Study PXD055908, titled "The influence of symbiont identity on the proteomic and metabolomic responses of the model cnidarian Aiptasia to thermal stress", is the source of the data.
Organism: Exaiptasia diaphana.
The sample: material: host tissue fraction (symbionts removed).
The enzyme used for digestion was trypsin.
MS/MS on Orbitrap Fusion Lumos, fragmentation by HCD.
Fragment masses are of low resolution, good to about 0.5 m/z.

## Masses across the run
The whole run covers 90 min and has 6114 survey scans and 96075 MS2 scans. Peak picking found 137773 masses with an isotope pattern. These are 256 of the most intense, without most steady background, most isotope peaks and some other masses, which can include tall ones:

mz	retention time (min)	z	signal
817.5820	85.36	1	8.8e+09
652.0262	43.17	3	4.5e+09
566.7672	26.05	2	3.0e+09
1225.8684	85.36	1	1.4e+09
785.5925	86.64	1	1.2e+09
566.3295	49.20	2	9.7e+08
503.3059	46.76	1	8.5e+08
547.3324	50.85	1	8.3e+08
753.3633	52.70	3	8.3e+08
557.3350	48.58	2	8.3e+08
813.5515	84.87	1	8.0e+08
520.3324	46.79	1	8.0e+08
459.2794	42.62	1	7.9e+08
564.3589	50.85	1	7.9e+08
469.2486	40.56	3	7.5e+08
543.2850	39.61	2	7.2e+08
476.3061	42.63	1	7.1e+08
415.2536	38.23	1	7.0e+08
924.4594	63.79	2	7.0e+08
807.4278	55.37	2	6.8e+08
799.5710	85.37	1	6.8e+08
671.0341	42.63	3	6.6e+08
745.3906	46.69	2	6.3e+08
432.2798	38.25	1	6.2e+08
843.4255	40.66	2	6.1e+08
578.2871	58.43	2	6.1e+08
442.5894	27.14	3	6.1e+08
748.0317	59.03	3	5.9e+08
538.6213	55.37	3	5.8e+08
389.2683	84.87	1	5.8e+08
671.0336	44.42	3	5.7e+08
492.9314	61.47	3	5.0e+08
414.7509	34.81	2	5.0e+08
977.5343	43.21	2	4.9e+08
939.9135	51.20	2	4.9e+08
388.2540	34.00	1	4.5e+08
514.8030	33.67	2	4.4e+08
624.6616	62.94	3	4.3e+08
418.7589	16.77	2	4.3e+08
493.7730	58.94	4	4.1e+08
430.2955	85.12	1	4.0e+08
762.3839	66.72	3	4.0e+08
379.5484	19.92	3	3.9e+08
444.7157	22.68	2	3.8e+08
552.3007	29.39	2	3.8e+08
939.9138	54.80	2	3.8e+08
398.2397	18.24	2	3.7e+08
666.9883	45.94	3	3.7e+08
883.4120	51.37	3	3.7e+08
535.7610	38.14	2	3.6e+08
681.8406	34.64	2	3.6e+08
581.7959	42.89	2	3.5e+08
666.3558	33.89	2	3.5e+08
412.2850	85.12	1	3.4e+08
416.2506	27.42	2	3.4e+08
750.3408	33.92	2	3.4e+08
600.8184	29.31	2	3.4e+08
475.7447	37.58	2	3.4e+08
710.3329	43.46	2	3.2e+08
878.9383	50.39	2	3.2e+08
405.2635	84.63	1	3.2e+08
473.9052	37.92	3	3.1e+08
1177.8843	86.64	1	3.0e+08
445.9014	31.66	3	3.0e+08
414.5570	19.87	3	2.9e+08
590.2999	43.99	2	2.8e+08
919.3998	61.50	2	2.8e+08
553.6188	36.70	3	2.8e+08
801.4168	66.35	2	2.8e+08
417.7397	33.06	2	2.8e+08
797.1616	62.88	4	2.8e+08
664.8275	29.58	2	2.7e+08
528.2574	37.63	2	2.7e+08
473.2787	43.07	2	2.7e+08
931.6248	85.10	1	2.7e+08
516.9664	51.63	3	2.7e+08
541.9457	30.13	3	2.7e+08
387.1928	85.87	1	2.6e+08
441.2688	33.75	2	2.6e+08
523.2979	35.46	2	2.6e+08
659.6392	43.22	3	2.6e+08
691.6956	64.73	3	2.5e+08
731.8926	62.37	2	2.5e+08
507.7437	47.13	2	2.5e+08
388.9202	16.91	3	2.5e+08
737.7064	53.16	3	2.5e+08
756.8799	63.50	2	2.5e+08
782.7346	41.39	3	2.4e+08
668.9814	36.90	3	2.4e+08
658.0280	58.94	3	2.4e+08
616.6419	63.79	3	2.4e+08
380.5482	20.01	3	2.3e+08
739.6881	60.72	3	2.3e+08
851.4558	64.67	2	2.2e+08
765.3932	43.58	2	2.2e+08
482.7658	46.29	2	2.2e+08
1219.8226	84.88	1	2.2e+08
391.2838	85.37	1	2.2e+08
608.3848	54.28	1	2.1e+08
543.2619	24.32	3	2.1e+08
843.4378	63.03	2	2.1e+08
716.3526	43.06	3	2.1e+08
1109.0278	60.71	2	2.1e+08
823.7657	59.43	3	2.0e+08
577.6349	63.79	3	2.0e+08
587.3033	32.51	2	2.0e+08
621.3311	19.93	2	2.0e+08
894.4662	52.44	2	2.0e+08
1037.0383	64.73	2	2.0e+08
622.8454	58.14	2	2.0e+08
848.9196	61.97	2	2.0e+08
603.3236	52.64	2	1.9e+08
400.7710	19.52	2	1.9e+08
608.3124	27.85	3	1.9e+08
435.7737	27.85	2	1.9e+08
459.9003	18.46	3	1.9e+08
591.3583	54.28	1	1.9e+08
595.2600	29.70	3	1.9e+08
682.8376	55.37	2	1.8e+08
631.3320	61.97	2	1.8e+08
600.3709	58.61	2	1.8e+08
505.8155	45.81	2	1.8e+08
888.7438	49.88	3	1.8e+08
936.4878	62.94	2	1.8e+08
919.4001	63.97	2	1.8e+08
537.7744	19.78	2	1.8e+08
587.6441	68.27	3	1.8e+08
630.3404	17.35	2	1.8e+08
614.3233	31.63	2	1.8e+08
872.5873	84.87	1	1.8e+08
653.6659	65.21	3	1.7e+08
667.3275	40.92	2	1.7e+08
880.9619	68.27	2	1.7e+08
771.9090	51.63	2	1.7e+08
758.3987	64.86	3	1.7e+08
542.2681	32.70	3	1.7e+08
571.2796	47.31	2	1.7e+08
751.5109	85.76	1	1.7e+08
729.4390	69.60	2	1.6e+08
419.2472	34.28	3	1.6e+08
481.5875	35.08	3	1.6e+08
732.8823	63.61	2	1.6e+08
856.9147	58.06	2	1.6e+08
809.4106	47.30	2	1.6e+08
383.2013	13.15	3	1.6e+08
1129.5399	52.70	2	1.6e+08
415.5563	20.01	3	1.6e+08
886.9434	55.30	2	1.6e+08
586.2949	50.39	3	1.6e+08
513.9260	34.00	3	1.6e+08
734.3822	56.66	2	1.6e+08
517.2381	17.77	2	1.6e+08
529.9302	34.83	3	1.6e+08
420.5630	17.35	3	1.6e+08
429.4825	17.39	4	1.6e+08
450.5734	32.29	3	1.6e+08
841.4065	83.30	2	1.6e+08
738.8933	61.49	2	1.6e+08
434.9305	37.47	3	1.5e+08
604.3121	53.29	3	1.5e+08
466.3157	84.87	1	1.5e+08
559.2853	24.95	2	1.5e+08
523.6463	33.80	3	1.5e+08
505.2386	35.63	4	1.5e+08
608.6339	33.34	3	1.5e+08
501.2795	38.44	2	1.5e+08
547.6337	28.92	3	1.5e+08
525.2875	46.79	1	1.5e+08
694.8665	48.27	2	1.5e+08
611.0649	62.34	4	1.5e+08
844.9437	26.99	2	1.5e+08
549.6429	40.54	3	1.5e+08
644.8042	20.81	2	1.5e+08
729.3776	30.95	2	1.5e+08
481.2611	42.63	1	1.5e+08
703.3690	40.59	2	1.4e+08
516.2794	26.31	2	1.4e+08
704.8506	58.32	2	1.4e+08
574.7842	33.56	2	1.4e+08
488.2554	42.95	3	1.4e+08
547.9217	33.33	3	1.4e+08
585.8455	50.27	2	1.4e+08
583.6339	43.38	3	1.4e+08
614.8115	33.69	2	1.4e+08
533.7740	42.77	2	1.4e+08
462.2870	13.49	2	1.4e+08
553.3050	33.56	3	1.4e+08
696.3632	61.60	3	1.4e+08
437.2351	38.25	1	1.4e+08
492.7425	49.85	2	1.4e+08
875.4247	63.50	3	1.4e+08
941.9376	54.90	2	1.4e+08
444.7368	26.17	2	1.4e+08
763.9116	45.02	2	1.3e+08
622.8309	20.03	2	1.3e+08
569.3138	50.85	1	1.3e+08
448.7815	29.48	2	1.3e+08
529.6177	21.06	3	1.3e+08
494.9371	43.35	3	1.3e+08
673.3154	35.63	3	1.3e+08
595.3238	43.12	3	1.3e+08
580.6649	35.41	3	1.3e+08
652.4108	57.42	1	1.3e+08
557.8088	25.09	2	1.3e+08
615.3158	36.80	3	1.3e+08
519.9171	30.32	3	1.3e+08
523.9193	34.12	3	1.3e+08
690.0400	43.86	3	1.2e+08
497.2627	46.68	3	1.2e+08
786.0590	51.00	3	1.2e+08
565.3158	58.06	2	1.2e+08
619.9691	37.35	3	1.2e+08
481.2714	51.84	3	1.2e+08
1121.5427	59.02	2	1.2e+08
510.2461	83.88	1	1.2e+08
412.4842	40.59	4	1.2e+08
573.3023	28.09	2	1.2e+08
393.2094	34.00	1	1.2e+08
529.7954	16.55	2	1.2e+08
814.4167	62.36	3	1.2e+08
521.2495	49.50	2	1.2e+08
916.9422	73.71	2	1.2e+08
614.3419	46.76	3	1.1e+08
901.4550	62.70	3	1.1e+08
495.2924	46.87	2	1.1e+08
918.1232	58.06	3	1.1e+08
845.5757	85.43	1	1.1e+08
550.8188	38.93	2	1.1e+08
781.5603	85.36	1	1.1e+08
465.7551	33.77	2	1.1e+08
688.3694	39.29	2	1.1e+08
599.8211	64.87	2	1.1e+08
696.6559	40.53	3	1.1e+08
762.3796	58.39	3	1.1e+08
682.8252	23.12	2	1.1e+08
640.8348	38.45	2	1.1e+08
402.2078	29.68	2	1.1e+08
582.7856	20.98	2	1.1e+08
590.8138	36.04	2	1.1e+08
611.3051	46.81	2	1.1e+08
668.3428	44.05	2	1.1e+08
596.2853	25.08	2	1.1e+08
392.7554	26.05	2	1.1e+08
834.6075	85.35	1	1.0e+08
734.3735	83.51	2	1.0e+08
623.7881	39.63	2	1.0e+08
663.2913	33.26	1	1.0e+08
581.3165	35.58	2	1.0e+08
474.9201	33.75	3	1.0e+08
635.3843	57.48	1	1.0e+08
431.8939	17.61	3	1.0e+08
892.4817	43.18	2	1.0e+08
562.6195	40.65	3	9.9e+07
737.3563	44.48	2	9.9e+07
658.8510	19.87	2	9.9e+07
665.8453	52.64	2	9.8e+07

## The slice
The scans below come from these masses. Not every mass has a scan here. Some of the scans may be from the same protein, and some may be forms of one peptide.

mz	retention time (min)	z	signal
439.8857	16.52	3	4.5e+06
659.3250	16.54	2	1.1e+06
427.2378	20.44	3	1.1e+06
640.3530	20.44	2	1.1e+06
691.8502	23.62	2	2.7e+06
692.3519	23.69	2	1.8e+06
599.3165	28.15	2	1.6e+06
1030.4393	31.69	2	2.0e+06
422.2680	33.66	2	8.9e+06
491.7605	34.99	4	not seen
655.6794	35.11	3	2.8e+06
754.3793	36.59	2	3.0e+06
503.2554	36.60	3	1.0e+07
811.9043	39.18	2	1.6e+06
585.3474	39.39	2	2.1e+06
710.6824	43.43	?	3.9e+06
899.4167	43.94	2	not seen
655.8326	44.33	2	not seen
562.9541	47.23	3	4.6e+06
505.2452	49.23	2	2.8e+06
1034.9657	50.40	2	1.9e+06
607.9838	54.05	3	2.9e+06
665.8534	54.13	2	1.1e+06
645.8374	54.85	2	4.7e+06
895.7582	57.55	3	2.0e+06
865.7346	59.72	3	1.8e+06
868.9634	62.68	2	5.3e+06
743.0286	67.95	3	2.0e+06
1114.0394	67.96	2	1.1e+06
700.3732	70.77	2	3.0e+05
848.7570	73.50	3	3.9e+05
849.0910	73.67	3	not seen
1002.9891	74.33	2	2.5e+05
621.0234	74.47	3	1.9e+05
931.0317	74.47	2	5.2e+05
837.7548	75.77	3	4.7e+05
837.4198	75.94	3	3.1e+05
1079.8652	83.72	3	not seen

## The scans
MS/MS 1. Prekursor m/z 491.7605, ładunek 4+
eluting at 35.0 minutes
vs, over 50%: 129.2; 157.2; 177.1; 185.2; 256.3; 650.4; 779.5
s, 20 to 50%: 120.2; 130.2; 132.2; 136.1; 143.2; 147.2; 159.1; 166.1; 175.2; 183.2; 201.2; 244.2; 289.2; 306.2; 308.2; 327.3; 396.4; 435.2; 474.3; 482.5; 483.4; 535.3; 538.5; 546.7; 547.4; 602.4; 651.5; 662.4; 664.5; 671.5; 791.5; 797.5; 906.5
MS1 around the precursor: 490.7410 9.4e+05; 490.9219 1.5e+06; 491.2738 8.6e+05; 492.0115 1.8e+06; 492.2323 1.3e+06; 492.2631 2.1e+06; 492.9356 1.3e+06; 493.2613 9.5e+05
Ion assignments: 147.2 [y1 +K]; 791.5 [y8]; 396.4 [y8^2]; 906.5 [y9 +D]; 546.7 [y10^2 +W]; 185.2 [b2 +AI]; 435.2 [b4 +IH]; 662.4 [b7 +AVG]; 129.2 [y1-H2O]; 671.5 [y13-H2O^2]; 157.2 [a2]; 159.1 [imm(W)]
Peptide call: AIIHAVGPIWDGGSKGEEK
Certainty: high, 90%
Close rivals: none found
From: Macro domain-containing protein (A0A913X263)

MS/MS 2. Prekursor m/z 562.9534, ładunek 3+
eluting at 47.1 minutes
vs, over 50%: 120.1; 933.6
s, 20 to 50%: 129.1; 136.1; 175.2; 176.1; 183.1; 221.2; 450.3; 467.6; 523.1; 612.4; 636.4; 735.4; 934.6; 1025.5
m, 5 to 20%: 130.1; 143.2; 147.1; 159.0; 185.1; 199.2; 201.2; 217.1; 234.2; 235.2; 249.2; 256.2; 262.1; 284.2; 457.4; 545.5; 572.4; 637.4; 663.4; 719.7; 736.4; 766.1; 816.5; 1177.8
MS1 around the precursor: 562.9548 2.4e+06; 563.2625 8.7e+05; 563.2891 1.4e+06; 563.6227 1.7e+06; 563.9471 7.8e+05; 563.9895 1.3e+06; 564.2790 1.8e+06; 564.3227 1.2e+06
Ion assignments: 175.2 [y1 +R]; 450.3 [y3 +FK]; 636.4 [y5 +SV]; 735.4 [y6 +V]; 933.6 [y8 +PT]; 467.6 [y8^2]; 1177.8 [y10 +DE]; 249.2 [b2 +FT]; 221.2 [a2]; 120.1 [imm(F)]; 637.4 [y5 13C]; 934.6 [y8 13C]
Peptide call: FTNFDEPTVSVFKR
Certainty: very high, 99%
Close rivals: none found
From: Macro domain-containing protein (A0A913X263)

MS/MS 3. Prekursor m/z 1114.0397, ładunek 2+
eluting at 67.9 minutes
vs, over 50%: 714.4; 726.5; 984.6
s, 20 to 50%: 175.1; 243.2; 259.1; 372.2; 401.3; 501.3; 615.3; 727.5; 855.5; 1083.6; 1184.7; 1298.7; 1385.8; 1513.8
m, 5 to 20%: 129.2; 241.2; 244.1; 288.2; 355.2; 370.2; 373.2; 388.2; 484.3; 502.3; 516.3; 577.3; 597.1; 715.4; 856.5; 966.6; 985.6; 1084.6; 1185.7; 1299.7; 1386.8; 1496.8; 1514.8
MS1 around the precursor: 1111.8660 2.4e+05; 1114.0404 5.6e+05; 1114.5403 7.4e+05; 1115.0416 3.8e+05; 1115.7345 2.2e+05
Ion assignments: 175.1 [y1 +R]; 288.2 [y2 +I]; 401.3 [y3 +L]; 516.3 [y4 +D]; 726.5 [y6 +PL]; 855.5 [y7 +E]; 984.6 [y8 +E]; 1083.6 [y9 +V]; 1184.7 [y10 +T]; 1298.7 [y11 +N]; 1385.8 [y12 +S]; 1513.8 [y13 +Q]; 243.2 [b2 +[+42.0106]-AE]; 372.2 [b3 +E]; 501.3 [b4 +E]; 615.3 [b5 +N]; 714.4 [b6 +V]; 966.6 [y8-H2O]; 1496.8 [y13-NH3]; 373.2 [b3 13C]; 715.4 [b6 13C]; 727.5 [y6 13C]; 856.5 [y7 13C]; 985.6 [y8 13C]; 1084.6 [y9 13C]; 1185.7 [y10 13C]; 1299.7 [y11 13C]; 1386.8 [y12 13C]; 1514.8 [y13 13C]
Peptide call: [+42.0106]-AEEENVQSNTVEEPLDLIR
Certainty: very high, 99%
Close rivals: none found
From: U6 snRNA-associated Sm-like protein LSm3 (LSM3, A0A913X2N9)

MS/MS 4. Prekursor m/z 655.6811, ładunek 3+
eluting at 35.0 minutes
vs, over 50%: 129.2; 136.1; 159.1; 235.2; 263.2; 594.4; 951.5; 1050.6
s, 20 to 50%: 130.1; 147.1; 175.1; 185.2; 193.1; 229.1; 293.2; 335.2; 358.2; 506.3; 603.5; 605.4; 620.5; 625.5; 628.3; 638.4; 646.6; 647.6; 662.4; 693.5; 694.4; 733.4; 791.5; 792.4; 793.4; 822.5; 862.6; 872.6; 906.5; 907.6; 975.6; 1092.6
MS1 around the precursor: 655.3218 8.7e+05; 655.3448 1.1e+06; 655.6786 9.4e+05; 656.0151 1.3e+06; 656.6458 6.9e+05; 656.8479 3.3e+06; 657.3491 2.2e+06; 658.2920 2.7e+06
Ion assignments: 147.1 [y1 +K]; 791.5 [y8]; 906.5 [y9 +D]; 1092.6 [y10 +W]; 603.5 [y11^2 +I]; 185.2 [b2 +AI]; 506.3 [b5 +IHA]; 605.4 [b6 +V]; 662.4 [b7 +G]; 872.6 [b9 +PI]; 129.2 [y1-H2O]; 594.4 [y17^3 or y11-H2O^2]; 159.1 [imm(W)]; 907.6 [y9 13C]
Peptide call: AIIHAVGPIWDGGSKGEEK picked at isotope +1
Certainty: very high, 99%
Close rivals: none found
From: Macro domain-containing protein (A0A913X263)

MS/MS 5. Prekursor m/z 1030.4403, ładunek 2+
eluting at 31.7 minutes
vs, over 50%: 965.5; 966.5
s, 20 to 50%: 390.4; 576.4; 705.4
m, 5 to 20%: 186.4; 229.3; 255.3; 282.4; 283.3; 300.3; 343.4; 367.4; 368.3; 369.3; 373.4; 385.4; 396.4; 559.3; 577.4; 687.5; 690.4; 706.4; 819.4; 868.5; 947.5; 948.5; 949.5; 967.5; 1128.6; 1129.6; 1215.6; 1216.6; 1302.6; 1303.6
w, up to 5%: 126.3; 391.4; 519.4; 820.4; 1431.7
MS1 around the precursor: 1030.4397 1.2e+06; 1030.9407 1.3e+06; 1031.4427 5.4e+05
Ion assignments: 390.4 [y3 +NEK]; 519.4 [y4 +E]; 576.4 [y5 +G]; 705.4 [y6 +E]; 868.5 [y7 +Y]; 965.5 [y8 +P]; 1128.6 [y9 +Y]; 1215.6 [y10 +S]; 1302.6 [y11 +S]; 1431.7 [y12 +E]; 186.4 [b2 +AN]; 300.3 [b4 +GG]; 373.4 [y3-NH3]; 559.3 [y5-NH3]; 687.5 [y6-H2O]; 947.5 [y8-H2O]; 948.5 [y8-NH3]; 282.4 [b4-H2O]; 283.3 [b4-NH3]; 396.4 [b5-NH3]; 385.4 [a5]; 391.4 [y3 13C]; 577.4 [y5 13C]; 706.4 [y6 13C]; 949.5 [y8-NH3 13C]; 966.5 [y8 13C]; 1129.6 [y9 13C]; 1216.6 [y10 13C]; 1303.6 [y11 13C]
Peptide call: ANGGIDTESSYPYEGENEK
Certainty: very high, 99%
Close rivals: none found
From: Cathepsin L (A0A913XI18)

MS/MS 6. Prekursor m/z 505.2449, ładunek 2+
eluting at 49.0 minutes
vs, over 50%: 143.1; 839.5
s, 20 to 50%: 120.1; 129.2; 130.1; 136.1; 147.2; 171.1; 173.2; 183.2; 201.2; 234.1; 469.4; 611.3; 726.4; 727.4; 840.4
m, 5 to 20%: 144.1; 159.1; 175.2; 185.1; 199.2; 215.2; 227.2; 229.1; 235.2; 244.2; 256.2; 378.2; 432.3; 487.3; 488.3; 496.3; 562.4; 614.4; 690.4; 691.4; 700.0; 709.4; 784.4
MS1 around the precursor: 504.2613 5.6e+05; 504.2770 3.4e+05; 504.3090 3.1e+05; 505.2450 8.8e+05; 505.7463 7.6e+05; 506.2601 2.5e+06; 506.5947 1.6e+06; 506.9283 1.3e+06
Ion assignments: 147.2 [y1 +K]; 234.1 [y2 +S]; 611.3 [y5 +DFD]; 726.4 [y6 +D]; 839.5 [y7 +L]; 171.1 [b2 +GL]; 129.2 [y1-H2O]; 143.1 [a2]; 256.2 [a3]; 120.1 [imm(F)]; 840.4 [y7 13C]
Peptide call: GLLDDFDSK
Certainty: very high, 99%
Close rivals: none found
From: 3-hydroxyisobutyryl-CoA hydrolase, mitochondrial (A0A913YCX3)

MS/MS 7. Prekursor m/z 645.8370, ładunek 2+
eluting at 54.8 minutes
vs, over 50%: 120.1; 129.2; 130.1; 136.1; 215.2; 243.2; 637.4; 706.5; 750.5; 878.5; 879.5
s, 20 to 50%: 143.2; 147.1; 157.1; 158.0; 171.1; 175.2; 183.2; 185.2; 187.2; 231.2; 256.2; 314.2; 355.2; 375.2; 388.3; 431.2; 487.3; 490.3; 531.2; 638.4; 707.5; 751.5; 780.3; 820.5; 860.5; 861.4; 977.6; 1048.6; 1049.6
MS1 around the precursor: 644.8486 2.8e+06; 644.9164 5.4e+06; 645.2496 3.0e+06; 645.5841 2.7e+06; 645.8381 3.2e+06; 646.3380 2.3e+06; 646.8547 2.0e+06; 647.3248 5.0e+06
Ion assignments: 175.2 [y1 +R]; 375.2 [y3 +EA]; 490.3 [y4 +D]; 637.4 [y5 +F]; 750.5 [y6 +I]; 878.5 [y7 +Q]; 977.6 [y8 +V]; 1048.6 [y9 +A]; 243.2 [b2 +EL]; 314.2 [b3 +A]; 157.1 [y1-H2O]; 860.5 [y7-H2O]; 215.2 [a2]; 120.1 [imm(F)]; 638.4 [y5 13C]; 751.5 [y6 13C]; 879.5 [y7 13C]; 1049.6 [y9 13C]
Peptide call: ELAVQIFDEAR
Certainty: very high, 99%
Close rivals: none found
From: RNA helicase (A0A913X5I6)

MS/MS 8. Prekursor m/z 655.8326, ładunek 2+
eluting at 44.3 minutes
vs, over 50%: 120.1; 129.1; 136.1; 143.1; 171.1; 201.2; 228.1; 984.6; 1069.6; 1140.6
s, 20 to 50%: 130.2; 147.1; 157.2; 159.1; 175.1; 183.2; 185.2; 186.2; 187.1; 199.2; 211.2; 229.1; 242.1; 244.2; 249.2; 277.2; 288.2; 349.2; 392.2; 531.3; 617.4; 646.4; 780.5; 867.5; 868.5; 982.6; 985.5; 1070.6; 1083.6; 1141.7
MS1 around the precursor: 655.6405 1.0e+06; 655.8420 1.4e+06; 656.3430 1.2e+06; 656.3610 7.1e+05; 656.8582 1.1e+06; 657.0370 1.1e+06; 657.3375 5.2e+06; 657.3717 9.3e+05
Ion assignments: 175.1 [y1 +R]; 288.2 [y2 +L]; 617.4 [y5 +SIE]; 780.5 [y6 +Y]; 867.5 [y7 +S]; 982.6 [y8 +D]; 1069.6 [y9 +S]; 1140.6 [y10 +A]; 171.1 [b2 +GL]; 242.1 [b3 +A]; 531.3 [b6 +SDS]; 157.2 [y1-H2O]; 143.1 [a2]; 136.1 [imm(Y)]; 868.5 [y7 13C]; 1070.6 [y9 13C]; 1141.7 [y10 13C]
Peptide call: GLASDSYSIELR
Certainty: very high, 99%
Close rivals: none found
From: Uncharacterized protein (A0A913YEF6)

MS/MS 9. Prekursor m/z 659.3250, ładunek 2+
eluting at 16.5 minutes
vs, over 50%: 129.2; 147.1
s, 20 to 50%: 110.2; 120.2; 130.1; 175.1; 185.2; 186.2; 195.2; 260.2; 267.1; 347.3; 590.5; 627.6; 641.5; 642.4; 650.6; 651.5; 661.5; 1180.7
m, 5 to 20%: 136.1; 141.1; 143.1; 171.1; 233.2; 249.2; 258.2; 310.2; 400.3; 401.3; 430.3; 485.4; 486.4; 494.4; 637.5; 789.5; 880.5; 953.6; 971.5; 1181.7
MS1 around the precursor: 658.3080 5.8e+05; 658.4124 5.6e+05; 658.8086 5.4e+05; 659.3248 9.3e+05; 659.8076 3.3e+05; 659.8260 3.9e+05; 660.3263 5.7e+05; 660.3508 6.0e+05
Ion assignments: 147.1 [y1 +K]; 260.2 [y2 +L]; 347.3 [y3 +S]; 880.5 [y8]; 1180.7 [y11 +GDK]; 195.2 [b2 +HG]; 310.2 [b3 +D]; 971.5 [b9]; 129.2 [y1-H2O]; 400.3 [y4-H2O]; 401.3 [y4-NH3]; 650.6 [p-H2O^2]; 120.2 [imm(F)]; 1181.7 [y11 13C]
Peptide call: HGDKDEFAASLK
Certainty: very high, 99%
Close rivals: none found
From: Calponin-homology (CH) domain-containing protein (A0A913YMJ7)

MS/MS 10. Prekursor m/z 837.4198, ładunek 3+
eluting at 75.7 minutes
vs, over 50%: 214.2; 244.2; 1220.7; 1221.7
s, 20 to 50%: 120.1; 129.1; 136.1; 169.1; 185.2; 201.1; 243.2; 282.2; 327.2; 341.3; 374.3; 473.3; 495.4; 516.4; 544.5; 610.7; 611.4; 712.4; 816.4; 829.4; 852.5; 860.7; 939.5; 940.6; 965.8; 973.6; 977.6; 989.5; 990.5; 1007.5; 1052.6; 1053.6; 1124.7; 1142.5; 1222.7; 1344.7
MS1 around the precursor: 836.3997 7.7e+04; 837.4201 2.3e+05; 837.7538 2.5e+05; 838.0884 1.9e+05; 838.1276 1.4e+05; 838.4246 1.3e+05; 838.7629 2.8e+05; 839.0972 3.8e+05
Ion assignments: 244.2 [y2 +PK]; 852.5 [y8]; 939.5 [y9 +S]; 1052.6 [y10 +I]; 1220.7 [y12 +PA]; 610.7 [y12^2]; 1007.5 [b9]; 129.1 [y1-H2O]; 374.3 [y3-NH3]; 214.2 [b2-H2O]; 989.5 [b9-H2O]; 120.1 [imm(F)]; 990.5 [b9-H2O 13C]; 1221.7 [y12 13C]
Peptide call: AC[+57.0215]NQNQFGSVALPAISSGIFGFPK
Certainty: high, 90%
Close rivals: none found
From: Macro domain-containing protein (A0A913X263)

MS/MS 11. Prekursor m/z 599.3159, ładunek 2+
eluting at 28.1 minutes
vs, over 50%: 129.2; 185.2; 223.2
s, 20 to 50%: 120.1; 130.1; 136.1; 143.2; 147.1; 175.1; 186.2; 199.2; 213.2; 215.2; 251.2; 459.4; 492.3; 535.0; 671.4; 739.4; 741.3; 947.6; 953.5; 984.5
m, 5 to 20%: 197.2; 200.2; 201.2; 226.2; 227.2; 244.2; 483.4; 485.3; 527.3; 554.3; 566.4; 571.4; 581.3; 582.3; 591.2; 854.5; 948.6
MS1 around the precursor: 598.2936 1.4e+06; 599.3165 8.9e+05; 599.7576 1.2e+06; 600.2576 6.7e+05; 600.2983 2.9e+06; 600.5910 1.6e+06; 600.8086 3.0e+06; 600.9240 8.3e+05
Ion assignments: 147.1 [y1 +K]; 459.4 [y4 +LQA]; 671.4 [y6 +PD]; 947.6 [y8 +FE]; 251.2 [b2 +HI]; 527.3 [b4 +FE]; 739.4 [b6 +PD]; 129.2 [y1-H2O]; 201.2 [y2-NH3]; 223.2 [a2]; 120.1 [imm(F)]; 948.6 [y8 13C]
Peptide call: HIFEPDLQAK
Certainty: high, 90%
Close rivals: none found
From: Uncharacterized protein (A0A913YQ04)

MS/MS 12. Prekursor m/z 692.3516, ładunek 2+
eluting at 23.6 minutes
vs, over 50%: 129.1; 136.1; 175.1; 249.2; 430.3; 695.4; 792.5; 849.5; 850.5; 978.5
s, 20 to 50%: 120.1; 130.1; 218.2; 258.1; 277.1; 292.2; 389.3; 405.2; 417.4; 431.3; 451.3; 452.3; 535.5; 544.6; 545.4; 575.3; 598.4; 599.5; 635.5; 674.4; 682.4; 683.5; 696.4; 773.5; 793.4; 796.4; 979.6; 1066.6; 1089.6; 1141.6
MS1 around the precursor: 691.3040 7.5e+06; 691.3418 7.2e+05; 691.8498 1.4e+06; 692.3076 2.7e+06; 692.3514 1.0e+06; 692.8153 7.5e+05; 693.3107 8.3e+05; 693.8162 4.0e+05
Ion assignments: 218.2 [y2 +AK]; 430.3 [y4 +PD]; 598.4 [y6 +PA]; 695.4 [y7 +P]; 792.5 [y8 +P]; 849.5 [y9 +G]; 978.5 [y10 +E]; 635.5 [y12^2 +YQ]; 277.1 [b2 +IY]; 405.2 [b3 +Q]; 129.1 [y1-H2O]; 1089.6 [y11-NH3]; 249.2 [a2]; 136.1 [imm(Y)]; 431.3 [y4 13C]; 696.4 [y7 13C]; 793.4 [y8 13C]; 850.5 [y9 13C]; 979.6 [y10 13C]
Peptide call: IYQEGPPPAPDAK picked at isotope +1
Certainty: very high, 99%
Close rivals: none found
From: RNA helicase (A0A913X5I6)

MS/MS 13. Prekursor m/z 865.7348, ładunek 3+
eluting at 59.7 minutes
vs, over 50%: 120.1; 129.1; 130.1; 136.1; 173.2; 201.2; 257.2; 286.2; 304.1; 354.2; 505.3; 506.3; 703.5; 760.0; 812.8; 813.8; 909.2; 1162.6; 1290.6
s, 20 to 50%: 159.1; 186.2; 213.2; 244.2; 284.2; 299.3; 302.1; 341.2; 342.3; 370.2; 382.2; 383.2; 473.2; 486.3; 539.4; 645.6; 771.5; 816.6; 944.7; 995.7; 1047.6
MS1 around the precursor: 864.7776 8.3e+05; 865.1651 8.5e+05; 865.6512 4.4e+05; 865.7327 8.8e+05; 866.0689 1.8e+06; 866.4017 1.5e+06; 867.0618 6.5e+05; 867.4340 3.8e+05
Ion assignments: -
Peptide call: not identified

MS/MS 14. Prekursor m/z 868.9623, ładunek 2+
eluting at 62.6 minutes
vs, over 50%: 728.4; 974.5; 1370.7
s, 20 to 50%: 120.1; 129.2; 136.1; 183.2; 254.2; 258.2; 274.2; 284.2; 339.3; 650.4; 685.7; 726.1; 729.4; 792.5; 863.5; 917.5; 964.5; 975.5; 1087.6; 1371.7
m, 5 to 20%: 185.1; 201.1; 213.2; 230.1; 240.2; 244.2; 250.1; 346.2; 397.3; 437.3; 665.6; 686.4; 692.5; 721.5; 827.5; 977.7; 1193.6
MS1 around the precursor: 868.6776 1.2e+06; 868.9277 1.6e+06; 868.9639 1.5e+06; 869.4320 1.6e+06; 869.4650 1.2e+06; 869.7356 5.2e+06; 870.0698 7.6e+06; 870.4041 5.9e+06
Ion assignments: 692.5 [y6]; 974.5 [y9 +GPQ]; 1087.6 [y10 +L]; 1370.7 [y12 +PW]; 685.7 [y12^2]; 254.2 [b3 +VGP]; 650.4 [b6 +LPW]; 129.2 [a2]; 339.3 [a4]; 792.5 [a8]; 917.5 [y8 or b9]; 975.5 [y9 13C]; 1371.7 [y12 13C]
Peptide call: VGPLPWLGPQTEDSIK
Certainty: high, 90%
Close rivals: none found
From: Ferrochelatase (A0A913WWH1)

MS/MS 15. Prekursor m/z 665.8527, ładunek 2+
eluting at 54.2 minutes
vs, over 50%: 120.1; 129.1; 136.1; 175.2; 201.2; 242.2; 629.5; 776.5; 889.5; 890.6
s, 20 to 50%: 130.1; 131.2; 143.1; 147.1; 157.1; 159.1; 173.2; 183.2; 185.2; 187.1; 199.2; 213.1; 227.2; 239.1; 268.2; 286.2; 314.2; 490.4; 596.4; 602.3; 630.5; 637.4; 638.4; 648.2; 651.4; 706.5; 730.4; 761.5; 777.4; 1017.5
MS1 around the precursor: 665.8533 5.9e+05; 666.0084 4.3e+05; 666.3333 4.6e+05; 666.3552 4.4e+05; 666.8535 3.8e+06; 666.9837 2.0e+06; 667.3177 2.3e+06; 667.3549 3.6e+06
Ion assignments: 175.2 [y1 +R]; 629.5 [y5]; 776.5 [y6 +F]; 889.5 [y7 +L]; 1017.5 [y8 +Q]; 201.2 [b2 +AE]; 314.2 [b3 +L]; 183.2 [b2-H2O]; 173.2 [a2]; 286.2 [a3]; 120.1 [imm(F)]; 630.5 [y5 13C]; 777.4 [y6 13C]; 890.6 [y7 13C]
Peptide call: AELQLFPEEVR
Certainty: very high, 99%
Close rivals: none found
From: Ferrochelatase (A0A913WWH1)

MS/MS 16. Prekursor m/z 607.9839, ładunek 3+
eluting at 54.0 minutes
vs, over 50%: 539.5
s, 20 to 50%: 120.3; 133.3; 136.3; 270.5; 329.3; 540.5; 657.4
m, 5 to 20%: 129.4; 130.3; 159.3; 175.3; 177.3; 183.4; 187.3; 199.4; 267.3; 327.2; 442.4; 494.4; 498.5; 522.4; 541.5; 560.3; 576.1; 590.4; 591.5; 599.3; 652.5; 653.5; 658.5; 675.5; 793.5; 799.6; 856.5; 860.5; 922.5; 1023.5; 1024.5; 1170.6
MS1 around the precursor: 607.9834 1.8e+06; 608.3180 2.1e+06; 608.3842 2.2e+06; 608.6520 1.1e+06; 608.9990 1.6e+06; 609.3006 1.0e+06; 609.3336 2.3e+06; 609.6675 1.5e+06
Ion assignments: 175.3 [y1 +R]; 329.3 [y3 +GP]; 442.4 [y4 +L]; 539.5 [y5 +P]; 270.5 [y5^2]; 652.5 [y6 +L]; 799.6 [y7 +F]; 187.3 [b2 +VS]; 860.5 [b8]; 1023.5 [b9 +Y]; 1170.6 [b10 +F]; 522.4 [y5-NH3]; 159.3 [a2]; 120.3 [imm(F)]; 136.3 [imm(Y)]; 540.5 [y5 13C]; 653.5 [y6 13C]; 1024.5 [b9 13C]
Peptide call: VSDEKVDSYFLPLGPR
Certainty: very high, 99%
Close rivals: none found
From: 3-hydroxyisobutyryl-CoA hydrolase, mitochondrial (A0A913YCX3)

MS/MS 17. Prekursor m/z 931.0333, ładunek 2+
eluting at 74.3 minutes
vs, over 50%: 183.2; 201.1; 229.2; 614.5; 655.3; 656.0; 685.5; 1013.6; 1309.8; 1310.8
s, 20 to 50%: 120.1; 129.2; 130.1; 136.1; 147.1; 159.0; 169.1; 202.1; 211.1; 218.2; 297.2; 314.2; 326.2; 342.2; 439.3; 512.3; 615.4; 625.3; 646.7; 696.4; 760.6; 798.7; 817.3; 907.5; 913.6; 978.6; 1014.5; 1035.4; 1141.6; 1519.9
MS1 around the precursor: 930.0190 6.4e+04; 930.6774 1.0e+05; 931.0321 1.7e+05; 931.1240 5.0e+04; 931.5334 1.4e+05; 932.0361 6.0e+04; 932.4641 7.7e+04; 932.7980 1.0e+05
Ion assignments: 147.1 [y1 +K]; 218.2 [y2 +A]; 614.5 [y5 +PWI]; 685.5 [y6 +A]; 798.7 [y7 +L]; 1013.6 [y9 +SQ]; 1141.6 [y10 +Q]; 1309.8 [y12 +PA]; 655.3 [y12^2]; 1519.9 [y14 +PL]; 760.6 [y14^2]; 817.3 [y15^2 +I]; 229.2 [b2 +DL]; 342.2 [b3 +I]; 439.3 [b4 +P]; 129.2 [y1-H2O]; 211.1 [b2-H2O]; 201.1 [a2]; 314.2 [a3]; 907.5 [a9]; 159.0 [imm(W)]; 615.4 [y5 13C]; 1014.5 [y9 13C]; 1310.8 [y12 13C]
Peptide call: DLIPLPAQSQLAPWIAK
Certainty: very high, 99%
Close rivals: none found
From: Ferrochelatase (A0A913WWH1)

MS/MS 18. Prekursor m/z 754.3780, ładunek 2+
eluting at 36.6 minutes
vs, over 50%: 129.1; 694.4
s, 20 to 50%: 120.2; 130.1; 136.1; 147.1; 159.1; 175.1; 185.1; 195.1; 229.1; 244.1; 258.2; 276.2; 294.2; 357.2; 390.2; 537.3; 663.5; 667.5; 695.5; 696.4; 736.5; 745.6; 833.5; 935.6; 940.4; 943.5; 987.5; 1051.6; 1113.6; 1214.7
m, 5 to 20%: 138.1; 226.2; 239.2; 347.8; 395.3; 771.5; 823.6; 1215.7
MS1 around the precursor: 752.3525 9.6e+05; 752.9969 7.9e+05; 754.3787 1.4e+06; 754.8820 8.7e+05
Ion assignments: 147.1 [y1 +K]; 390.2 [y3 +NE]; 537.3 [y4 +F]; 771.5 [y6 +SF]; 943.5 [y8 +AT]; 1113.6 [y10 +GL]; 1214.7 [y11 +T]; 294.2 [b3 +VGH]; 395.3 [b4 +T]; 258.2 [y2-H2O]; 129.1 [a2]; 276.2 [y2 or b3-H2O]; 745.6 [p-H2O^2]; 120.2 [imm(F)]; 1215.7 [y11 13C]
Peptide call: VGHTGLATSFFNEK
Certainty: very high, 99%
Close rivals: none found
From: RNA helicase (A0A913X5I6)

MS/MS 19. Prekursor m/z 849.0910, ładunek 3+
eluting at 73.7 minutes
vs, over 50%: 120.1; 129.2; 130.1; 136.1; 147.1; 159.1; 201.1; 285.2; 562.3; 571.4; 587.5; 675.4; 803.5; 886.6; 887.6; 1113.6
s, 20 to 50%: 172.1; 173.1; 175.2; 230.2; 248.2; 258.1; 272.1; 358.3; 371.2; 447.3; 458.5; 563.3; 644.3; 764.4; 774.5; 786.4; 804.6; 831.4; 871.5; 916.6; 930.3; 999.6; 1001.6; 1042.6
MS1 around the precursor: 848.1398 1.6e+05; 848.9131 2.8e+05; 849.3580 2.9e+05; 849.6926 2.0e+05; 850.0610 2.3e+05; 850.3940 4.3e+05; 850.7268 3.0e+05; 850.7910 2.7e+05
Ion assignments: 147.1 [y1 +K]; 644.3 [y5]; 1042.6 [y9]; 930.3 [y16^2]; 230.2 [b3 +AAS]; 129.2 [y1-H2O]; 120.1 [imm(F)]
Peptide call: AASLNDNPIFIQSMADIVC[+57.0215]SHLK picked at isotope +1
Certainty: moderate, 70%
Close rivals: none found
From: Ferrochelatase (A0A913WWH1), if the peptide is right

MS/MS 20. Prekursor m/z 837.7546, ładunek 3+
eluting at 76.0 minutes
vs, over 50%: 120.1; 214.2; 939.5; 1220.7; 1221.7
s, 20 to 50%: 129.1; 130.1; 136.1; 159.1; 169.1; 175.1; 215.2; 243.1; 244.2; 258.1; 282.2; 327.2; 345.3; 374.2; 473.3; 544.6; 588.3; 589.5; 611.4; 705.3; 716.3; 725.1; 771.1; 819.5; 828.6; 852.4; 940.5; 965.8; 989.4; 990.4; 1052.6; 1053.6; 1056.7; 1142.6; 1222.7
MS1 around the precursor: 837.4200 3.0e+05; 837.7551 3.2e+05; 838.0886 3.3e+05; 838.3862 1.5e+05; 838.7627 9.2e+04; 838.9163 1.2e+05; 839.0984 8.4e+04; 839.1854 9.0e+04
Ion assignments: 244.2 [y2 +PK]; 852.4 [y8]; 939.5 [y9 +S]; 1052.6 [y10 +I]; 1220.7 [y12 +PA]; 588.3 [b5]; 716.3 [b6 +Q]; 129.1 [y1-H2O]; 374.2 [y3-NH3]; 989.4 [b9-H2O]; 120.1 [imm(F)]; 1053.6 [y10 13C]; 1221.7 [y12 13C]
Peptide call: AC[+57.0215]NQNQFGSVALPAISSGIFGFPK picked at isotope +1
Certainty: high, 90%
Close rivals: none found
From: Macro domain-containing protein (A0A913X263)

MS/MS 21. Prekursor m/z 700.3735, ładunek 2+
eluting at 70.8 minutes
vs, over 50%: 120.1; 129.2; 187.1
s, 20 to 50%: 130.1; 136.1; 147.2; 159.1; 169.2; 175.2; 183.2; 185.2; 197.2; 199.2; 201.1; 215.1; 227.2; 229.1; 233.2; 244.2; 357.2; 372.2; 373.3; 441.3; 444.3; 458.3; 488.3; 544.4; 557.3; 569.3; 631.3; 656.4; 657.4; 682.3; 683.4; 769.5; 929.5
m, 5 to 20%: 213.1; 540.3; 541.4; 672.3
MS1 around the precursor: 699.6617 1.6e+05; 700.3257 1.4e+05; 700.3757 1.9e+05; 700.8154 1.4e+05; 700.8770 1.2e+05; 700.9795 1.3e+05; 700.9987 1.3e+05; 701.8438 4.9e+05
Ion assignments: 175.2 [y1 +R]; 373.3 [y3 +PT]; 444.3 [y4 +A]; 557.3 [y5 +L]; 656.4 [y6 +V]; 769.5 [y7 +L]; 929.5 [y8 +C[+57.0215]]; 372.2 [b3 +[-17.0265]-QYP]; 631.3 [b5 +VC[+57.0215]]; 540.3 [y5-NH3]; 136.1 [imm(Y)]; 657.4 [y6 13C]
Peptide call: [-17.0265]-QYPVC[+57.0215]LVLAPTR
Certainty: very high, 99%
Close rivals: none found
From: RNA helicase (A0A913X5I6)

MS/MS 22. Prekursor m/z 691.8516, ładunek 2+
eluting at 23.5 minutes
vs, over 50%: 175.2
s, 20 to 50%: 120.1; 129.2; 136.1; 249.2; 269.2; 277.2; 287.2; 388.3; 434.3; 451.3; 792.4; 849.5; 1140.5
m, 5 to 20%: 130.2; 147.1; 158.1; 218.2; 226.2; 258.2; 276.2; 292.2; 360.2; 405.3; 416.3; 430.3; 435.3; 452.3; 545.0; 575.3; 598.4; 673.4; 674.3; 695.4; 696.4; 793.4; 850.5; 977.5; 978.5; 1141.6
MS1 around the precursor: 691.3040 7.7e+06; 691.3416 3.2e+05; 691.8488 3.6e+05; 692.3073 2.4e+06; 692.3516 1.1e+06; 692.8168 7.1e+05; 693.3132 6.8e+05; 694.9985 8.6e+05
Ion assignments: 147.1 [y1 +K]; 218.2 [y2 +A]; 430.3 [y4 +PD]; 598.4 [y6 +PA]; 695.4 [y7 +P]; 792.4 [y8 +P]; 849.5 [y9 +G]; 978.5 [y10 +E]; 277.2 [b2 +IY]; 405.3 [b3 +Q]; 129.2 [y1-H2O]; 416.3 [y9-H2O^2]; 545.0 [y11-H2O^2]; 388.3 [b3-NH3]; 249.2 [a2]; 136.1 [imm(Y)]; 696.4 [y7 13C]; 793.4 [y8 13C]; 850.5 [y9 13C]
Peptide call: IYQEGPPPAPDAK
Certainty: very high, 99%
Close rivals: none found
From: RNA helicase (A0A913X5I6)

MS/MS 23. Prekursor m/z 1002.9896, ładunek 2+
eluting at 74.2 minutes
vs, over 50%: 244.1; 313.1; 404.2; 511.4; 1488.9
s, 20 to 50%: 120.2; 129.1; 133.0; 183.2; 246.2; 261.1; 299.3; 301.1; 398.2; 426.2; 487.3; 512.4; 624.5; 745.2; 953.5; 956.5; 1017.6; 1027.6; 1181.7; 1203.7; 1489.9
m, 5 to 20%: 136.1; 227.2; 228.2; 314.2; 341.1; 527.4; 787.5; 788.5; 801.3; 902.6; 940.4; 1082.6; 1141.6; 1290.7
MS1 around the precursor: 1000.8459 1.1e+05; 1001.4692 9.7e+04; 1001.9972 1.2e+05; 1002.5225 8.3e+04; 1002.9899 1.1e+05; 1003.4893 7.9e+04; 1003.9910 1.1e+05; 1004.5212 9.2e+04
Ion assignments: 301.1 [y3 +GPK]; 511.4 [y5 +PL]; 624.5 [y6 +L]; 787.5 [y7 +Y]; 1017.6 [y9 +TE]; 1203.7 [y10 +W]; 1290.7 [y11 +S]; 1488.9 [y13 +PT]; 745.2 [y13^2]; 404.2 [b3 +DQC[+57.0215]]; 129.1 [y1-H2O]; 227.2 [y2-NH3 or b2-NH3]; 244.1 [b2 or y2]; 136.1 [imm(Y)]; 512.4 [y5 13C]; 1489.9 [y13 13C]
Peptide call: DQC[+57.0215]LPTSWTEYLPLGPK
Certainty: very high, 99%
Close rivals: none found
From: Uncharacterized protein (A0A913X6A2)

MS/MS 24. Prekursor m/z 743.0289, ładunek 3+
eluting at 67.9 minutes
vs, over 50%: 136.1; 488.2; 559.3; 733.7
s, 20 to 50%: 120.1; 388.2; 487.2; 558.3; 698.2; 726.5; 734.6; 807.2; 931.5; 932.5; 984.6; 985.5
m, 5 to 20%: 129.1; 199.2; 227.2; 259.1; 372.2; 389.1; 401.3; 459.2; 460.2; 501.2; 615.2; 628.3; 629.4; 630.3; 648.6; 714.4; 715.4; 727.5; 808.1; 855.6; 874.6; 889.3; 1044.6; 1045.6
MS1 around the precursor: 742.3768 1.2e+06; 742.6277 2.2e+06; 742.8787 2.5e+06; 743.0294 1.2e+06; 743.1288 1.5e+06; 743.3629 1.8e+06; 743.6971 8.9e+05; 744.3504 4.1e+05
The same neutral mass as scan 3, in a different charge state and at about the same time. Shared peaks include scan 3's b3, b4, b5, b6, y3, y6, y7 and y8.
Ion assignments: 401.3 [y3 +LIR]; 629.4 [y5 +LD]; 726.5 [y6 +P]; 855.6 [y7 +E]; 984.6 [y8 +E]; 807.2 [y14^2]; 372.2 [b3 +[+42.0106]-AEE]; 501.2 [b4 +E]; 615.2 [b5 +N]; 714.4 [b6 +V]; 727.5 [y6 13C]; 985.5 [y8 13C]
Peptide call: [+42.0106]-AEEENVQSNTVEEPLDLIR
Certainty: very high, 99%
Close rivals: none found
From: U6 snRNA-associated Sm-like protein LSm3 (LSM3, A0A913X2N9)

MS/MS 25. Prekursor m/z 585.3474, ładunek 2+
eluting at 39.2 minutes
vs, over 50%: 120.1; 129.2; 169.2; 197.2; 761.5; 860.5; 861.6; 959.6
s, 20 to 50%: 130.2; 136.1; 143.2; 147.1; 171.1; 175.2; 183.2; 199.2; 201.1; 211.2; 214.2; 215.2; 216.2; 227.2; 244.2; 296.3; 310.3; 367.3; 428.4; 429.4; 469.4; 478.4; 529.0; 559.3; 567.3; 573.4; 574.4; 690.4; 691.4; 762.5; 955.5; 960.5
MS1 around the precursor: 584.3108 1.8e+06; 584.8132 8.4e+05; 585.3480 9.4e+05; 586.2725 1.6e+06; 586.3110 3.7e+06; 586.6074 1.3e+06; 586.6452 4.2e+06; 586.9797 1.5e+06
Ion assignments: 175.2 [y1 +R]; 690.4 [y6]; 761.5 [y7 +A]; 860.5 [y8 +V]; 959.6 [y9 +V]; 529.0 [y10^2 +P]; 211.2 [b2 +LP]; 310.3 [b3 +V]; 183.2 [a2]; 762.5 [y7 13C]; 861.6 [y8 13C]; 960.5 [y9 13C]
Peptide call: LPVVATVSVER
Certainty: very high, 98%
Close rivals: none found
From: Macro domain-containing protein (A0A913X263)

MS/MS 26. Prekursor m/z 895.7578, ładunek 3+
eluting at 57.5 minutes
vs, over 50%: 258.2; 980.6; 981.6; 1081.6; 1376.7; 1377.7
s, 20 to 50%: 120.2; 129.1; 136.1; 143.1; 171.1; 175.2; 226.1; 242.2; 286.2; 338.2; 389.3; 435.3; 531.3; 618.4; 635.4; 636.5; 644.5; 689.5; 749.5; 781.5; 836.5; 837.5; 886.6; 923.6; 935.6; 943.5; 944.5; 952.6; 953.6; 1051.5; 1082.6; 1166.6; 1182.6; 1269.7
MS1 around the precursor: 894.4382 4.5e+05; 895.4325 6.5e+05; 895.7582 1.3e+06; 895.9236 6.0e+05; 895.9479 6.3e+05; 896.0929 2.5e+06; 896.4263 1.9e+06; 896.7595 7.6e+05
Ion assignments: 175.2 [y1 +R]; 338.2 [y2 +Y]; 226.1 [y3^2 +I]; 636.5 [y5 +NA]; 749.5 [y6 +I]; 836.5 [y7 +S]; 923.6 [y8 +S]; 980.6 [y9 +G]; 1081.6 [y10 +T]; 1182.6 [y11 +T]; 1269.7 [y12 +S]; 635.4 [y12^2]; 171.1 [b2 +AV]; 242.2 [b3 +A]; 389.3 [b4 +F]; 618.4 [b6 +TQ]; 781.5 [b7 +Y]; 143.1 [a2]; 120.2 [imm(F)]; 136.1 [imm(Y)]; 981.6 [y9 13C]
Peptide call: AVAFTQYPQYSC[+57.0215]STTGSSINAIYR
Certainty: very high, 99%
Close rivals: none found
From: Ferrochelatase (A0A913WWH1)

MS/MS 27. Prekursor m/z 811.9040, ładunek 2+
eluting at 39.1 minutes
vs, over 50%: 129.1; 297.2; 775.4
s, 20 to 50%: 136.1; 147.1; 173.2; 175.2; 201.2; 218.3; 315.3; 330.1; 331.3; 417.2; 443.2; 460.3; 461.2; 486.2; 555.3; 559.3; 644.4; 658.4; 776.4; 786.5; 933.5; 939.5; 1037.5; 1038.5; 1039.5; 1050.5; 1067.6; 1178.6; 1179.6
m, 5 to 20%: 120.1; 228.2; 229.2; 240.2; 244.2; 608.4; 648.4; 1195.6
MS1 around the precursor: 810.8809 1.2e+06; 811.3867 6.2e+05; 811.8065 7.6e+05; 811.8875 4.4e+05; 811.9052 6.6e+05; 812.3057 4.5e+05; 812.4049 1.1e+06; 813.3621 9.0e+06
Ion assignments: 147.1 [y1 +K]; 218.3 [y2 +A]; 608.4 [y5 +NYI]; 939.5 [y8 +ESD]; 1067.6 [y9 +Q]; 1195.6 [y10 +Q]; 228.2 [b3 +GGI]; 315.3 [b4 +S]; 129.1 [y1-H2O]; 201.2 [y2-NH3]; 1050.5 [y9-NH3]; 1178.6 [y10-NH3]; 297.2 [b4-H2O]; 136.1 [imm(Y)]; 1179.6 [y10-NH3 13C]
Peptide call: GGISIQQESDNYIAK
Certainty: very high, 99%
Close rivals: none found
From: Macro domain-containing protein (A0A913X263)

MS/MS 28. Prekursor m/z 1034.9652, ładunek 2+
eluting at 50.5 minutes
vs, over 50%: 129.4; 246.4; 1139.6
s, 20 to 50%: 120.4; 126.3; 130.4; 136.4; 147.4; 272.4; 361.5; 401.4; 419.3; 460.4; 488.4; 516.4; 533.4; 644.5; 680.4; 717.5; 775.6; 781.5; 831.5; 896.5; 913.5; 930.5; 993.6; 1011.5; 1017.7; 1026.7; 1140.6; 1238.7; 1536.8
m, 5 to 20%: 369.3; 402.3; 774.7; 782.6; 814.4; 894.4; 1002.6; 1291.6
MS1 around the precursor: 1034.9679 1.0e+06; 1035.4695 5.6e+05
Ion assignments: 147.4 [y1 +K]; 246.4 [y2 +V]; 361.5 [y3 +D]; 460.4 [y4 +V]; 680.4 [y6 +GY]; 781.5 [y7 +T]; 896.5 [y8 +D]; 1011.5 [y9 +D]; 1139.6 [y11 +GA]; 1238.7 [y12 +V]; 1536.8 [y15 +PSN]; 272.4 [b2 +C[+39.9949]K]; 419.3 [b3 +F]; 533.4 [b4 +N]; 717.5 [b6 +PS]; 831.5 [b7 +N]; 930.5 [b8 +V]; 993.6 [y9-H2O]; 401.4 [b3-H2O]; 814.4 [b7-NH3]; 913.5 [b8-NH3]; 120.4 [imm(F)]; 782.6 [y7 13C]; 1140.6 [y11 13C]
Peptide call: C[+39.9949]KFNPSNVGADDTGYVDVK
Certainty: moderate, 75%
Close rivals: none found
From: Cathepsin L (A0A913XI18), if the peptide is right

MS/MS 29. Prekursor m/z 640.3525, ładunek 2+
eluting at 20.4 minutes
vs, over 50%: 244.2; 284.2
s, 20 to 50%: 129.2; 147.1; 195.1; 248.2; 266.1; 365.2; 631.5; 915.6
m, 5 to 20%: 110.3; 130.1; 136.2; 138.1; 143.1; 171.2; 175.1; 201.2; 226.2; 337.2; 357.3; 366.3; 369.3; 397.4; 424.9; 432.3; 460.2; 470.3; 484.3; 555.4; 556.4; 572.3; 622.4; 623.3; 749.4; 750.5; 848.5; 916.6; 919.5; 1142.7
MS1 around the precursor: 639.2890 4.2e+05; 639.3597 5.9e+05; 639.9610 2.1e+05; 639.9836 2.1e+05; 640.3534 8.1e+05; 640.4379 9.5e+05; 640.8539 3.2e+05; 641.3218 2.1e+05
Ion assignments: 147.1 [y1 +K]; 432.3 [y4 +AIT]; 915.6 [y9]; 1142.7 [y12 +GAV]; 195.1 [b2 +HG]; 266.1 [b3 +A]; 365.2 [b4 +V]; 749.4 [b8]; 848.5 [b9 +V]; 424.9 [b9^2]; 919.5 [b10 +A]; 460.2 [b10^2]; 129.2 [y1-H2O]; 337.2 [a4]; 248.2 [y2 or b3-H2O]; 631.5 [p-H2O^2]; 366.3 [b4 13C]; 916.6 [y9 13C]
Peptide call: HGAVPTGEVAITK
Certainty: very high, 99%
Close rivals: none found
From: Macro domain-containing protein (A0A913X263)

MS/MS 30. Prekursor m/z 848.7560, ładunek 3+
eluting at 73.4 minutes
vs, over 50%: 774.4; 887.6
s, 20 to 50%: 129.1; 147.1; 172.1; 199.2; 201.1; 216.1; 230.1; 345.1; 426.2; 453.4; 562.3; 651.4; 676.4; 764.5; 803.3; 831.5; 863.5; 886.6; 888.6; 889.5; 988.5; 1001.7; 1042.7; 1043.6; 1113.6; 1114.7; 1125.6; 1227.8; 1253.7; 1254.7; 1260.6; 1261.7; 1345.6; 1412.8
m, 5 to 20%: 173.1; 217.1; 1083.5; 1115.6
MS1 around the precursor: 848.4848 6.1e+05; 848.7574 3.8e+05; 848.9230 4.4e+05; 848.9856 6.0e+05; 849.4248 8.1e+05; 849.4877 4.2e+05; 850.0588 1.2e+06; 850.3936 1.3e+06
Ion assignments: 147.1 [y1 +K]; 199.2 [y3^2 +HL]; 1042.7 [y9]; 1260.6 [y11 +SM]; 230.1 [b3 +AAS]; 172.1 [b4^2 +L]; 129.1 [y1-H2O]; 1261.7 [y11 13C]
Peptide call: AASLNDNPIFIQSMADIVC[+57.0215]SHLK
Certainty: high, 90%
Close rivals: none found
From: Ferrochelatase (A0A913WWH1)

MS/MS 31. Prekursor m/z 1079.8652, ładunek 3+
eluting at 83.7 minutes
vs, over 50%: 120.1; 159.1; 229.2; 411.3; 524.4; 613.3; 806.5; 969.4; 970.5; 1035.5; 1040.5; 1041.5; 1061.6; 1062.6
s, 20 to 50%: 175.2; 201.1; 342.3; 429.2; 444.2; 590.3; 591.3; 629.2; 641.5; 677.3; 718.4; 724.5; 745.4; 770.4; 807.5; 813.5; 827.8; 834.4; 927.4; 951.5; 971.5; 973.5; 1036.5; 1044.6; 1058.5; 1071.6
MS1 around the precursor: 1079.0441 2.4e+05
Ion assignments: 590.3 [y5]; 677.3 [y6 +S]; 806.5 [y7 +E]; 969.4 [y8 +Y]; 1040.5 [y9 +A]; 927.4 [y16^2]; 229.2 [b2 +DL]; 342.3 [b3 +L]; 429.2 [b4 +S]; 641.5 [b6 +LV]; 411.3 [b4-H2O]; 724.5 [b7-H2O]; 201.1 [a2]; 159.1 [imm(W)]
Peptide call: DLLSLVTETGQEVPSWLESIAYESNQNSK
Certainty: high, 90%
Close rivals: none found
From: RNA helicase (A0A913X5I6)

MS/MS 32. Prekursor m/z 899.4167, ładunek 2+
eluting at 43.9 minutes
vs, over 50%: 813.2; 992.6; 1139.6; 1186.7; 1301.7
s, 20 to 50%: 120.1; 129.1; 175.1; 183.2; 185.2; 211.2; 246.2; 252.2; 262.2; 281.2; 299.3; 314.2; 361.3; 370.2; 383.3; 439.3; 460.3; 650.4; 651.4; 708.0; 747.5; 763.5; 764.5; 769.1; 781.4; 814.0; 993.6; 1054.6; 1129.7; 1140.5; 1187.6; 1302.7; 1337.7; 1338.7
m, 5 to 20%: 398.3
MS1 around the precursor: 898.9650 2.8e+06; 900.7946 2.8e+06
Ion assignments: 246.2 [y2 +VK]; 361.3 [y3 +D]; 460.3 [y4 +V]; 781.4 [y7 +TGY]; 1139.6 [y11]; 769.1 [y15^2]; 262.2 [b2 +FN]; 129.1 [y1-H2O]; 763.5 [y7-H2O]; 1140.5 [y11 13C]
Peptide call: FNPSNVGADDTGYVDVK
Certainty: high, 90%
Close rivals: none found
From: Cathepsin L (A0A913XI18)

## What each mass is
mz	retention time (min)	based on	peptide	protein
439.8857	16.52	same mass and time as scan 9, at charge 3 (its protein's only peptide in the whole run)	HGDKDEFAASLK	Calponin-homology (CH) domain-containing protein (A0A913YMJ7) (rests on one peptide)
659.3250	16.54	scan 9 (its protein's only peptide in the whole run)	HGDKDEFAASLK	Calponin-homology (CH) domain-containing protein (A0A913YMJ7) (rests on one peptide)
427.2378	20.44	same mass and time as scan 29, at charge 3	HGAVPTGEVAITK	Macro domain-containing protein (A0A913X263)
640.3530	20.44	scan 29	HGAVPTGEVAITK	Macro domain-containing protein (A0A913X263)
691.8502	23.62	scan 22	IYQEGPPPAPDAK	RNA helicase (A0A913X5I6)
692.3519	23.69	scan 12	IYQEGPPPAPDAK picked at isotope +1	RNA helicase (A0A913X5I6)
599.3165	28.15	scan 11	HIFEPDLQAK	Uncharacterized protein (A0A913YQ04)
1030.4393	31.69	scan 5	ANGGIDTESSYPYEGENEK	Cathepsin L (A0A913XI18)
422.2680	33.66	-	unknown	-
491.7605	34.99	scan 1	AIIHAVGPIWDGGSKGEEK	Macro domain-containing protein (A0A913X263)
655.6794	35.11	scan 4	AIIHAVGPIWDGGSKGEEK picked at isotope +1	Macro domain-containing protein (A0A913X263)
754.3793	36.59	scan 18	VGHTGLATSFFNEK	RNA helicase (A0A913X5I6)
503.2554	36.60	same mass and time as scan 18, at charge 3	VGHTGLATSFFNEK	RNA helicase (A0A913X5I6)
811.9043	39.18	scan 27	GGISIQQESDNYIAK	Macro domain-containing protein (A0A913X263)
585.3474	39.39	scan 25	LPVVATVSVER	Macro domain-containing protein (A0A913X263)
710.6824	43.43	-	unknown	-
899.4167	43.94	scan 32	FNPSNVGADDTGYVDVK	Cathepsin L (A0A913XI18)
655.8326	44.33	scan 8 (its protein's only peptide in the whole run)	GLASDSYSIELR	Uncharacterized protein (A0A913YEF6) (rests on one peptide)
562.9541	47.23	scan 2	FTNFDEPTVSVFKR	Macro domain-containing protein (A0A913X263)
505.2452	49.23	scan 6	GLLDDFDSK	3-hydroxyisobutyryl-CoA hydrolase, mitochondrial (A0A913YCX3)
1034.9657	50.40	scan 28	C[+39.9949]KFNPSNVGADDTGYVDVK (uncertain)	Cathepsin L (A0A913XI18), if the peptide is right
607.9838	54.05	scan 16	VSDEKVDSYFLPLGPR	3-hydroxyisobutyryl-CoA hydrolase, mitochondrial (A0A913YCX3)
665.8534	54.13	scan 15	AELQLFPEEVR	Ferrochelatase (A0A913WWH1)
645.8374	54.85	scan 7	ELAVQIFDEAR	RNA helicase (A0A913X5I6)
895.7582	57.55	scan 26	AVAFTQYPQYSC[+57.0215]STTGSSINAIYR	Ferrochelatase (A0A913WWH1)
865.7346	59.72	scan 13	unknown	-
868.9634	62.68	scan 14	VGPLPWLGPQTEDSIK	Ferrochelatase (A0A913WWH1)
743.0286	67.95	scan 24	[+42.0106]-AEEENVQSNTVEEPLDLIR	LSM3
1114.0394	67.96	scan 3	[+42.0106]-AEEENVQSNTVEEPLDLIR	LSM3
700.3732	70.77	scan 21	[-17.0265]-QYPVC[+57.0215]LVLAPTR	RNA helicase (A0A913X5I6)
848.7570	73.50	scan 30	AASLNDNPIFIQSMADIVC[+57.0215]SHLK	Ferrochelatase (A0A913WWH1)
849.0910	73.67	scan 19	AASLNDNPIFIQSMADIVC[+57.0215]SHLK picked at isotope +1 (uncertain)	Ferrochelatase (A0A913WWH1), if the peptide is right
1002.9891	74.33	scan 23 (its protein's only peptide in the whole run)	DQC[+57.0215]LPTSWTEYLPLGPK	Uncharacterized protein (A0A913X6A2) (rests on one peptide)
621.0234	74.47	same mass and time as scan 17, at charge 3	DLIPLPAQSQLAPWIAK	Ferrochelatase (A0A913WWH1)
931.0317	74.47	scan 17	DLIPLPAQSQLAPWIAK	Ferrochelatase (A0A913WWH1)
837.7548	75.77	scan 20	AC[+57.0215]NQNQFGSVALPAISSGIFGFPK picked at isotope +1	Macro domain-containing protein (A0A913X263)
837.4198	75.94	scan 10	AC[+57.0215]NQNQFGSVALPAISSGIFGFPK	Macro domain-containing protein (A0A913X263)
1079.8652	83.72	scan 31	DLLSLVTETGQEVPSWLESIAYESNQNSK	RNA helicase (A0A913X5I6)

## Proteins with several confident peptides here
- Scans 1, 2, 4, 10, 20, 25, 27 and 29: 6 peptides of Macro domain-containing protein (A0A913X263). These scans cover residues 36-46, 98-125, 133-151, 163-186 and 214-227 of its 250 residues.
- Scans 5 and 32: 2 peptides of Cathepsin L (A0A913XI18). These scans cover residues 193-211 and 214-230 of its 331 residues. Scan 28 may belong here too.
- Scans 6 and 16: 2 peptides of 3-hydroxyisobutyryl-CoA hydrolase, mitochondrial (A0A913YCX3). These scans cover residues 227-235 and 319-334 of its 338 residues.
- Scans 7, 12, 18, 21, 22 and 31: 5 peptides of RNA helicase (A0A913X5I6). These scans cover residues 262-274, 281-303, 551-564 and 571-599 of its 673 residues.
- Scans 14, 15, 17, 26 and 30: 5 peptides of Ferrochelatase (A0A913WWH1). These scans cover residues 75-91, 163-186, 221-231, 283-298 and 346-368 of its 402 residues. Scan 19 may belong here too.